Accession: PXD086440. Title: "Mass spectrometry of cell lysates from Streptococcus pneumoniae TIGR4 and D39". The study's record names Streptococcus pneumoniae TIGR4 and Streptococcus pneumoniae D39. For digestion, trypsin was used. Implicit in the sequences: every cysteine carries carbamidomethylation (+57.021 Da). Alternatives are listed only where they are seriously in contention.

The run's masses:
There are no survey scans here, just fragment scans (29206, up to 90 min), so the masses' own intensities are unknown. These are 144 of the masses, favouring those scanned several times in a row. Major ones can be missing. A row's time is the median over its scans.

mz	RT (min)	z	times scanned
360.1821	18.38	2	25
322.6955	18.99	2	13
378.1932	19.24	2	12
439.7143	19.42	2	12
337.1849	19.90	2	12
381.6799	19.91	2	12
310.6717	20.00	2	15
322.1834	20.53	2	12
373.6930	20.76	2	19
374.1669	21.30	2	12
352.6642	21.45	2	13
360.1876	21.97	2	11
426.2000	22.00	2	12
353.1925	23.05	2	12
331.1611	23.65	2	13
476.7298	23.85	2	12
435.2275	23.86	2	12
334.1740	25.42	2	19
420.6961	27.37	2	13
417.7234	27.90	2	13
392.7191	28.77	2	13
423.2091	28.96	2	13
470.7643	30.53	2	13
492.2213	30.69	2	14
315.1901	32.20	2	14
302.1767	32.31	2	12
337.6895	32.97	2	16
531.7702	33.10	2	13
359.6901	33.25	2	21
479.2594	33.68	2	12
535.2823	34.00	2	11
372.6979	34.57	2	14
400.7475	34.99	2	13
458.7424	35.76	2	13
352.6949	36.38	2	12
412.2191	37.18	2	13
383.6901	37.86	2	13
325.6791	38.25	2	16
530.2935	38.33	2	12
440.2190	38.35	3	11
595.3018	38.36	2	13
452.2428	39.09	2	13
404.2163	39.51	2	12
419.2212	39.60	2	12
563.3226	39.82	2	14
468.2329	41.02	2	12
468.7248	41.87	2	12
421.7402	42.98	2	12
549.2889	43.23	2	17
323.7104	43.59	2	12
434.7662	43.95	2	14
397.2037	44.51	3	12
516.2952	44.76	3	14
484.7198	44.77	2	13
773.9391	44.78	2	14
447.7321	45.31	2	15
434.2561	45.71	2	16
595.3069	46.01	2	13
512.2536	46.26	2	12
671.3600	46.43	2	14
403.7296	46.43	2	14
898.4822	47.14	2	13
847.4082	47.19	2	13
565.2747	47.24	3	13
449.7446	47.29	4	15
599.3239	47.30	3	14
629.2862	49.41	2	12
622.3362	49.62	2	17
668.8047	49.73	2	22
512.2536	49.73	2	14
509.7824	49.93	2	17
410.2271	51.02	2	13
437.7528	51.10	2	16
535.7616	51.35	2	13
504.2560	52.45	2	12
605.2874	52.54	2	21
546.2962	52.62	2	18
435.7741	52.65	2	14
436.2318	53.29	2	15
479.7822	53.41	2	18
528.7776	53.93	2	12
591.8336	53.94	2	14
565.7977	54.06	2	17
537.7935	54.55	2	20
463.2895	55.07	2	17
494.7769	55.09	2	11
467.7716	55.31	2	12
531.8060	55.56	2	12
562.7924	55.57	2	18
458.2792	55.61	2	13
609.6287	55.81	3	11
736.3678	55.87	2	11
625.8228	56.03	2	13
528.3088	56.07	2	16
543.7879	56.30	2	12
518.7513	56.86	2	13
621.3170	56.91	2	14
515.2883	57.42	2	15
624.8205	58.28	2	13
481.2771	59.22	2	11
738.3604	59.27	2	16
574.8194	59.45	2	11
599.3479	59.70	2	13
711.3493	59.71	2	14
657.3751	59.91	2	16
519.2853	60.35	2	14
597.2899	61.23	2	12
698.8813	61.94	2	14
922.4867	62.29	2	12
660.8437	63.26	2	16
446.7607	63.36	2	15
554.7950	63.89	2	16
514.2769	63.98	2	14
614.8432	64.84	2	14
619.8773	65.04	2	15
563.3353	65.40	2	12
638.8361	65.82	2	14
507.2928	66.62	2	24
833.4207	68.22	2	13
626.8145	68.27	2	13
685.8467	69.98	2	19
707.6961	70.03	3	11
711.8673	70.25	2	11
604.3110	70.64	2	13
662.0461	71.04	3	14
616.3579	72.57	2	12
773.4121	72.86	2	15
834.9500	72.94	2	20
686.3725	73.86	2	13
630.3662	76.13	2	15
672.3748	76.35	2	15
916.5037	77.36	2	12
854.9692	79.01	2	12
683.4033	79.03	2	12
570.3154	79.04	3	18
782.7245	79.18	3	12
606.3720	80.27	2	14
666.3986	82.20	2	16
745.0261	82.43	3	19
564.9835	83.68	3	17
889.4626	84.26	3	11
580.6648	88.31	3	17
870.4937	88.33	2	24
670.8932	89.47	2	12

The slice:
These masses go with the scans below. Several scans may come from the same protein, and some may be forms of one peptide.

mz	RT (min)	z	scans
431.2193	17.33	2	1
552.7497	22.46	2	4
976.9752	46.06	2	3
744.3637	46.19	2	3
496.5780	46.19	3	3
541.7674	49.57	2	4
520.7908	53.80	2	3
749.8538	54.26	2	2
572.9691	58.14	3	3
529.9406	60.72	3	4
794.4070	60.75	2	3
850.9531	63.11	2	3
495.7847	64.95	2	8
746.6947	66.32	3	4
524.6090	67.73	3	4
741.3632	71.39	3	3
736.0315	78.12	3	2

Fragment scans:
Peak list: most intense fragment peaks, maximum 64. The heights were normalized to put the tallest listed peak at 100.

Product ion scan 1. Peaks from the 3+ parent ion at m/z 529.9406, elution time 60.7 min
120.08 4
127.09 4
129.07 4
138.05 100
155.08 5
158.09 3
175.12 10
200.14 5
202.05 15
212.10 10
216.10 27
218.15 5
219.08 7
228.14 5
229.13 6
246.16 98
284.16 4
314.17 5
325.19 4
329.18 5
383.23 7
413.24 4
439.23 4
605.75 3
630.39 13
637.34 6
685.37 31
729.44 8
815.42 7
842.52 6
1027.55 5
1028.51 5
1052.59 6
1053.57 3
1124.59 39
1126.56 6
Shortlist:
#1 AM[+15.9949]PNLNVFRPADAR (90%)
Protein: Probable transketolase (tkt, P22976)
Peak annotations:
175.12: y1
246.16: y2
685.37: y6
219.08: b2
158.09: y1-NH3
229.13: y2-NH3
815.42: y7-NH3
1027.55: y9-H2O
1028.51: y9-NH3
155.08: b2-CH4SO
120.08: imm(F)

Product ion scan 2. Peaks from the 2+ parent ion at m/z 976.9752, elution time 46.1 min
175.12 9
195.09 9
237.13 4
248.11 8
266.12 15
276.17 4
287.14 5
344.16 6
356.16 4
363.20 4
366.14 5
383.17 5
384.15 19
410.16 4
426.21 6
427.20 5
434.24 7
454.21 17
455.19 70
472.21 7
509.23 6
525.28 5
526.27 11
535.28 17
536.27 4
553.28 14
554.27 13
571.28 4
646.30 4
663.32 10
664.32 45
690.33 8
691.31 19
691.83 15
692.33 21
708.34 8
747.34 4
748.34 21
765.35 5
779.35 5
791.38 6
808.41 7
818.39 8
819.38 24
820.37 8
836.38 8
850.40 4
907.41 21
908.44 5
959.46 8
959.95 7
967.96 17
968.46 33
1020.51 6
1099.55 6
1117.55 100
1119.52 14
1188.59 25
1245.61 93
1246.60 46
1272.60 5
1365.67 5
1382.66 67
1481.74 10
Shortlist:
#1 QGTNAVHGAPLGADETASTR (99%)
Protein: Probable transketolase (tkt, P22976)
Peak annotations:
175.12: y1
276.17: y2
363.20: y3
434.24: y4
535.28: y5
664.32: y6
779.35: y7
850.40: y8
907.41: y9
1020.51: y10
1117.55: y11
1188.59: y12
1245.61: y13
1382.66: y14
691.83: y14++
1481.74: y15
287.14: b3
472.21: b5
571.28: b6
708.34: b7
765.35: b8
646.30: y6-H2O
1099.55: y11-H2O
383.17: b4-H2O
384.15: b4-NH3
454.21: b5-H2O
455.19: b5-NH3
553.28: b6-H2O
554.27: b6-NH3
690.33: b7-H2O
691.31: b7-NH3
748.34: b8-NH3
818.39: b9-H2O
819.38: b9-NH3
1272.60: b14-NH3
967.96: prec-H2O++
968.46: prec-NH3++
195.09: int. HG
237.13: int. VH
266.12: int. HGA
344.16: int. GTNA
692.33: y14++ isotope

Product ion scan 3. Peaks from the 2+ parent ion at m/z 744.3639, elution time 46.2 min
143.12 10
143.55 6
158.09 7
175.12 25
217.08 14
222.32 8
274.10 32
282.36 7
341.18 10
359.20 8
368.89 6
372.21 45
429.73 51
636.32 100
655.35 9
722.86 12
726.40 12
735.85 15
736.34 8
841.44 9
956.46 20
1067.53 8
Shortlist:
#1 TDGLQDDANRLNR (90%)
Protein: Probable transketolase (tkt, P22976)
Peak annotations:
175.12: y1
372.21: y6++
429.73: y7++
636.32: y11++
217.08: b2
274.10: b3
158.09: y1-NH3
726.40: y6-NH3
841.44: y7-NH3
956.46: y8-NH3
735.85: prec-NH3++

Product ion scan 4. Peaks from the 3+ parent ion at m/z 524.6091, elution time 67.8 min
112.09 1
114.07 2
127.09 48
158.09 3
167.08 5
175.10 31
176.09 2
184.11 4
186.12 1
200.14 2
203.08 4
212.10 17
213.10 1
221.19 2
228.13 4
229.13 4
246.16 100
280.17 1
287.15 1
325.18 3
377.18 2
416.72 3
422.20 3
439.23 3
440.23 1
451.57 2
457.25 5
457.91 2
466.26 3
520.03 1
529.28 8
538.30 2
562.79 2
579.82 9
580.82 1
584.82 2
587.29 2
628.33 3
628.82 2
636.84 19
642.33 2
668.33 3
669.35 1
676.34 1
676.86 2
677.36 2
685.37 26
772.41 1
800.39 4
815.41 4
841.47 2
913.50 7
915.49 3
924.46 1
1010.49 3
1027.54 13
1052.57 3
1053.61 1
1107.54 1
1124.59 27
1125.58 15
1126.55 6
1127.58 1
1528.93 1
Compared with scan 1, the neutral mass is about 15.99 Da lighter. Recurring here: that scan's y2 and y6. Shifted by that mass: scan 1's b2 to 203.08.
Shortlist:
#1 AMPNLNVFRPADAR (99%)
Protein: Probable transketolase (tkt, P22976)
Peak annotations:
246.16: y2
529.28: y5
685.37: y6
416.72: y7++
466.26: y8++
579.82: y10++
636.84: y11++
203.08: b2
158.09: y1-NH3
229.13: y2-NH3
815.41: y7-NH3
913.50: y8-H2O
457.25: y8-H2O++
1027.54: y9-H2O
628.33: y11-NH3++
676.86: y12-NH3++
184.11: int. PN-CO
200.14: int. NL-CO
212.10: int. PN
228.13: int. NL
325.18: int. PNL
439.23: int. PNLN
440.23: int. RPAD
538.30: int. PNLNV
112.09: imm(R-NH3)
213.10: int. PN isotope

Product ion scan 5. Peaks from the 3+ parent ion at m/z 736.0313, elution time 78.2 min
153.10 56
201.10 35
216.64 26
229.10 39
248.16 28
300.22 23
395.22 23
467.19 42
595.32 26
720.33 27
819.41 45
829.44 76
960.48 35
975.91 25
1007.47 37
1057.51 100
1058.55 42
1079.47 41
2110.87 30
Shortlist:
#1 ANSGHPGVVMGAAPMAYSLFTK (90%)
Protein: Probable transketolase (tkt, P22976)
Peak annotations:
829.44: y7
960.48: y8
467.19: b5
819.41: b9
1007.47: b11

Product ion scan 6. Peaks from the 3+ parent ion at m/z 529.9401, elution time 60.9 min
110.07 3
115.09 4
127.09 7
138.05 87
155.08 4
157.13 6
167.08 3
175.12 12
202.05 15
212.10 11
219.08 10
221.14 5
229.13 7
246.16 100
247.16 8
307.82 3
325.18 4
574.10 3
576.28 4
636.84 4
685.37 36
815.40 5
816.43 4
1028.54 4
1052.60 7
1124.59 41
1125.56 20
The same precursor as scan 1 and at about the same time. Shared peaks include scan 1's b2, y1, y2 and y6.
Shortlist:
#1 AM[+15.9949]PNLNVFRPADAR (90%)
Protein: Probable transketolase (tkt, P22976)
Peak annotations:
175.12: y1
246.16: y2
685.37: y6
636.84: y11++
219.08: b2
229.13: y2-NH3
155.08: b2-CH4SO
212.10: int. PN
325.18: int. PNL

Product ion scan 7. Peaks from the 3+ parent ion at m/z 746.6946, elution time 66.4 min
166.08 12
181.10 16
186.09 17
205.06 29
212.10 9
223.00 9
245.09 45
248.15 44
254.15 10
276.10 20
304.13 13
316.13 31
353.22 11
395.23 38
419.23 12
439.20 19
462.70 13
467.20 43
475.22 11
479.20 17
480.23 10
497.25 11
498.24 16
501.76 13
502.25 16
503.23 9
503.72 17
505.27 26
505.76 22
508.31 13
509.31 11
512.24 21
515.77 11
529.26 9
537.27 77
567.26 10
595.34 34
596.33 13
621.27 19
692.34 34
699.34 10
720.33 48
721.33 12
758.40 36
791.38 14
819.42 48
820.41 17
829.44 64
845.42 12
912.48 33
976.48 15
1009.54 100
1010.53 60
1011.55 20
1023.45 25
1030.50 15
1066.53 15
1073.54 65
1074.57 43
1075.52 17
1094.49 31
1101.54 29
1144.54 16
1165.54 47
Against scan 5, the neutral mass is about 31.99 Da heavier. The peaks in common include that scan's b5, b9 and y7.
Shortlist:
#1 ANSGHPGVVM[+15.9949]GAAPM[+15.9949]AYSLFTK (99%)
Protein: Probable transketolase (tkt, P22976)
Peak annotations:
395.23: y3
508.31: y4
595.34: y5
758.40: y6
829.44: y7
976.48: y8
1073.54: y9
537.27: y9++
186.09: b2
467.20: b5
621.27: b7
720.33: b8
819.42: b9
1023.45: b11
512.24: b11++
1094.49: b12
1165.54: b13
912.48: y8-CH4SO
480.23: y8-NH3++
1009.54: y9-CH4SO
1075.52: y21-NH3++
475.22: b10-NH3++
503.23: b11-H2O++
503.72: b11-NH3++
1030.50: b12-CH4SO
1101.54: b13-CH4SO
439.20: a5
205.06: int. M[+15.9949]G
254.15: int. PGV
276.10: int. M[+15.9949]GA
304.13: int. VM[+15.9949]G
316.13: int. APM[+15.9949]
353.22: int. PGVV
479.20: int. PM[+15.9949]AY

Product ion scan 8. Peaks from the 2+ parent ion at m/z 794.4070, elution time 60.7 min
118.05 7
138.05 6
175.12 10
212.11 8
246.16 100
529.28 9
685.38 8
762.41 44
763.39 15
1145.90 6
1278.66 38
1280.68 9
Same neutral mass as scan 1, at another charge and at about the same time. Recurring here: that scan's y1, y2 and y6.
Shortlist:
#1 AM[+15.9949]PNLNVFRPADAR (90%)
Protein: Probable transketolase (tkt, P22976)
Peak annotations:
175.12: y1
246.16: y2
529.28: y5
685.38: y6
1278.66: b12-CH4SO
762.41: prec-CH4SO++

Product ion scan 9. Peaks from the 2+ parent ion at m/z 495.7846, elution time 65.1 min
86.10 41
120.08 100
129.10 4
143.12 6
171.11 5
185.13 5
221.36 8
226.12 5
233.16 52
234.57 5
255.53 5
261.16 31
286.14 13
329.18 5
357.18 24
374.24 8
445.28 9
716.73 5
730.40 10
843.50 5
Shortlist:
#1 FLGIDAINK (99%)
Protein: Probable transketolase (tkt, P22976)
Peak annotations:
374.24: y3
445.28: y4
843.50: y8
261.16: b2
730.40: b7
129.10: y1-H2O
233.16: a2
143.12: int. LG-CO
171.11: int. LG
185.13: int. AI
357.18: int. GIDA
86.10: imm(L/I)
120.08: imm(F)

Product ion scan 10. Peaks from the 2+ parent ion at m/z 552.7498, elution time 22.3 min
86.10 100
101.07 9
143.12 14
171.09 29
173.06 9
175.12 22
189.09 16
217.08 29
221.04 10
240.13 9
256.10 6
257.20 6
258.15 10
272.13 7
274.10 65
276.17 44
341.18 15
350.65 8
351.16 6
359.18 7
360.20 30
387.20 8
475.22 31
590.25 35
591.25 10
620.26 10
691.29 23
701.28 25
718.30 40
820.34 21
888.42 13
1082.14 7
Compared with scan 3, this peptide measures about 383.23 Da lighter. Recurring here: that scan's b2, b3 and y1.
Shortlist:
#1 TDGLQDDANR (99%)
Protein: Probable transketolase (tkt, P22976)
Peak annotations:
175.12: y1
360.20: y3
475.22: y4
590.25: y5
718.30: y6
888.42: y8
217.08: b2
274.10: b3
272.13: y2-NH3
701.28: y6-NH3
350.65: y6-H2O++
256.10: b3-H2O
189.09: a2
173.06: int. DG
86.10: imm(L/I)
101.07: imm(Q)

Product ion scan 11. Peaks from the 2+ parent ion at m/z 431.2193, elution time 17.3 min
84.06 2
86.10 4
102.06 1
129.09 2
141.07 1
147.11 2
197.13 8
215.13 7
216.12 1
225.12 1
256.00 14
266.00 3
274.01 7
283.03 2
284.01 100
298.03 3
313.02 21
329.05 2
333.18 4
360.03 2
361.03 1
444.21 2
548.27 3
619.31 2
Shortlist:
#1 ELASQGEK (90%)
Protein: Probable transketolase (tkt, P22976)
Peak annotations:
147.11: y1
333.18: y3
548.27: y5
619.31: y6
444.21: y4-NH3
225.12: b2-H2O
102.06: a1
86.10: imm(L/I)

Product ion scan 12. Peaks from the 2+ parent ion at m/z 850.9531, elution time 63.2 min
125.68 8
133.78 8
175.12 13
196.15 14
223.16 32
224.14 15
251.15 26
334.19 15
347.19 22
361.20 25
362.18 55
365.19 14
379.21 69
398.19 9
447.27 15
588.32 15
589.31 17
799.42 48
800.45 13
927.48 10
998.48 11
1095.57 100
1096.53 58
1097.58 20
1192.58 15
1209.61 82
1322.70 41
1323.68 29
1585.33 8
Shortlist:
#1 QLHINPAQPNWINR (99%)
Protein: Probable transketolase (tkt, P22976)
Peak annotations:
175.12: y1
588.32: y4
799.42: y6
927.48: y7
1095.57: y9
1209.61: y10
1322.70: y11
379.21: b3
1192.58: y10-NH3
224.14: b2-H2O
361.20: b3-H2O
362.18: b3-NH3
589.31: b5-NH3

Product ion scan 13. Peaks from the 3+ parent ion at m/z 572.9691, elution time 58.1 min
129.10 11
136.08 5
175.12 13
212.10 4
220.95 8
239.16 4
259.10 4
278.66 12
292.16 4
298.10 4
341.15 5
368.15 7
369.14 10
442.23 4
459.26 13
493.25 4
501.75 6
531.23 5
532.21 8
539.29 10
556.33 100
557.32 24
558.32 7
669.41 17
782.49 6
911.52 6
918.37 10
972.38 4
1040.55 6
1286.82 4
Shortlist:
#1 QDAAYKEEILPNAVR (90%)
Protein: Probable transketolase (tkt, P22976)
Peak annotations:
175.12: y1
459.26: y4
556.33: y5
278.66: y5++
669.41: y6
782.49: y7
911.52: y8
539.29: y5-NH3
298.10: b3-NH3
368.15: b4-H2O
369.14: b4-NH3
532.21: b5-NH3
918.37: b8-NH3
212.10: int. PN
292.16: int. YK
136.08: imm(Y)

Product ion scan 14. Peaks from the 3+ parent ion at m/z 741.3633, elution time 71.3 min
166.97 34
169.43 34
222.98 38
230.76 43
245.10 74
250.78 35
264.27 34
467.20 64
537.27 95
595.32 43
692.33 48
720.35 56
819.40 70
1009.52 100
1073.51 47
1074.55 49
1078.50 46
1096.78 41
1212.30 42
Against scan 7, the neutral mass is about 15.99 Da lighter. Recurring here: that scan's b5, b8, b9 and y9++. Moved by the same mass: that scan's b12 to 1078.50.
Shortlist:
#1 ANSGHPGVVMGAAPM[+15.9949]AYSLFTK (60%)
Protein: Probable transketolase (tkt, P22976), if the peptide is right
Peak annotations:
1073.51: y9
537.27: y9++
467.20: b5
720.35: b8
819.40: b9
1078.50: b12
1009.52: y9-CH4SO

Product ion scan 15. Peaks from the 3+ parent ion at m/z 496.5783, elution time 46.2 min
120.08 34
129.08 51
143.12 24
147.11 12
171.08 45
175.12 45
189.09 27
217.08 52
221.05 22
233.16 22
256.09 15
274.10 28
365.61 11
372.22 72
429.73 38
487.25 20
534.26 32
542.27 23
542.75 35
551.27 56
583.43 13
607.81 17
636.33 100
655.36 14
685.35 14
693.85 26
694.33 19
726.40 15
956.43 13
The same neutral mass as scan 3, at another charge and at about the same time. Recurring here: scan 3's b2, b3, y1, y6++, y7++ and y11++.
Shortlist:
#1 TDGLQDDANRLNR (99%)
Protein: Probable transketolase (tkt, P22976)
Peak annotations:
175.12: y1
372.22: y6++
429.73: y7++
487.25: y8++
551.27: y9++
607.81: y10++
636.33: y11++
693.85: y12++
217.08: b2
274.10: b3
655.36: y5-NH3
726.40: y6-NH3
542.27: y9-H2O++
542.75: y9-NH3++
256.09: b3-H2O
189.09: a2

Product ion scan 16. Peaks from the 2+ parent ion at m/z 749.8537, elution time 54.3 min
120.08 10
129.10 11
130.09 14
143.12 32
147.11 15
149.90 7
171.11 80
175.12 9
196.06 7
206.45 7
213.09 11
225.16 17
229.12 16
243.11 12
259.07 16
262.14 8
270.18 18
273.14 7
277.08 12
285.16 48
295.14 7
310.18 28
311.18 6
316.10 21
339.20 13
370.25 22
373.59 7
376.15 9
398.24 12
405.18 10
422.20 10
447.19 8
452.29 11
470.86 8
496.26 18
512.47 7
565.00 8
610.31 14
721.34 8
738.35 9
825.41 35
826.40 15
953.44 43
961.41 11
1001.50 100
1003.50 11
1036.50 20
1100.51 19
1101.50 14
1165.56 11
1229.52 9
Shortlist:
#1 VAVEM[+15.9949]GASQNWYK (99%)
Protein: Probable transketolase (tkt, P22976)
Peak annotations:
147.11: y1
310.18: y2
496.26: y3
610.31: y4
738.35: y5
825.41: y6
953.44: y8
1229.52: y10
171.11: b2
270.18: b3
129.10: y1-H2O
130.09: y1-NH3
721.34: y5-NH3
143.12: a2
376.15: int. VEM[+15.9949]
447.19: int. AVEM[+15.9949]

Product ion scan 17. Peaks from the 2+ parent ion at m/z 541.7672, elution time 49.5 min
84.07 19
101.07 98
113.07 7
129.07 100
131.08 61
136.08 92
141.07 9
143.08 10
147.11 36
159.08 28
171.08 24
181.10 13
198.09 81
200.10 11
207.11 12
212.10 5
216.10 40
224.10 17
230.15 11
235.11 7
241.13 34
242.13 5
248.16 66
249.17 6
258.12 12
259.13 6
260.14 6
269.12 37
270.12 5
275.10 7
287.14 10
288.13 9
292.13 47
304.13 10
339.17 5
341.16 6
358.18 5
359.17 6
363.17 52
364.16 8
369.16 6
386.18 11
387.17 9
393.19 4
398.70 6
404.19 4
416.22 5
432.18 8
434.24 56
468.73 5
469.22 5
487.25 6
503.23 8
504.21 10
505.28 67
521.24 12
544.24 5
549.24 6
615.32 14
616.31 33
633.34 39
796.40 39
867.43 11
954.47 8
Shortlist:
#1 GASAYQAWTK (99%)
Protein: Probable transketolase (tkt, P22976)
Peak annotations:
147.11: y1
248.16: y2
434.24: y3
505.28: y4
633.34: y5
796.40: y6
398.70: y6++
954.47: y8
216.10: b3
287.14: b4
230.15: y2-H2O
616.31: y5-NH3
468.73: y8-H2O++
469.22: y8-NH3++
198.09: b3-H2O
269.12: b4-H2O
432.18: b5-H2O
101.07: a2
200.10: int. QA
207.11: int. AY-CO
235.11: int. AY
258.12: int. AW
270.12: int. WT-H2O
288.13: int. WT
292.13: int. YQ
359.17: int. AWT
363.17: int. AYQ
386.18: int. QAW
549.24: int. YQAW
136.08: imm(Y)

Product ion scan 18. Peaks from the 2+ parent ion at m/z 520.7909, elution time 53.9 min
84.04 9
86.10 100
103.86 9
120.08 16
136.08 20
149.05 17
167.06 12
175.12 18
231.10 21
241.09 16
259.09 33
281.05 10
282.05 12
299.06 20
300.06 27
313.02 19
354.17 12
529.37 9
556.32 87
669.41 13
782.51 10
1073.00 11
Relative to scan 13, this peptide measures about 676.32 Da lighter. Recurring here: that scan's y1, y5 and y6.
Shortlist:
#1 EEILPNAVR (99%)
Protein: Probable transketolase (tkt, P22976)
Peak annotations:
175.12: y1
556.32: y5
669.41: y6
259.09: b2
241.09: b2-H2O
354.17: b3-H2O
231.10: a2
84.04: imm(E-H2O)
86.10: imm(L/I)

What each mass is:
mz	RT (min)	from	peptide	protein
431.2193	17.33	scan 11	ELASQGEK	tkt
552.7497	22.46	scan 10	TDGLQDDANR	tkt
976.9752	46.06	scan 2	QGTNAVHGAPLGADETASTR	tkt
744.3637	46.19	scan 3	TDGLQDDANRLNR	tkt
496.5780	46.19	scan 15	TDGLQDDANRLNR	tkt
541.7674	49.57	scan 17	GASAYQAWTK	tkt
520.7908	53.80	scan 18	EEILPNAVR	tkt
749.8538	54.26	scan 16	VAVEM[+15.9949]GASQNWYK	tkt
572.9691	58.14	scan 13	QDAAYKEEILPNAVR	tkt
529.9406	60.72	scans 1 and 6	AM[+15.9949]PNLNVFRPADAR	tkt
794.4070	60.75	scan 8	AM[+15.9949]PNLNVFRPADAR	tkt
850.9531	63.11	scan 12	QLHINPAQPNWINR	tkt
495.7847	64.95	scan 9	FLGIDAINK	tkt
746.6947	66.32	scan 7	ANSGHPGVVM[+15.9949]GAAPM[+15.9949]AYSLFTK	tkt
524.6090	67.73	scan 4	AMPNLNVFRPADAR	tkt
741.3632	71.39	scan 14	ANSGHPGVVMGAAPM[+15.9949]AYSLFTK (uncertain)	tkt, if the peptide is right
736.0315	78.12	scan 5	ANSGHPGVVMGAAPMAYSLFTK	tkt

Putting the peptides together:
- Scans 1, 2, 3, 4, 5, 6, 7, 8, 9, 10, 11, 12, 13, 15, 16, 17 and 18: 12 peptides of Probable transketolase (tkt, P22976). These scans cover residues 11-55, 253-272, 300-309, 388-400, 481-494, 565-572, 587-601 and 604-616 of its 658 residues. Scan 14 may belong here too.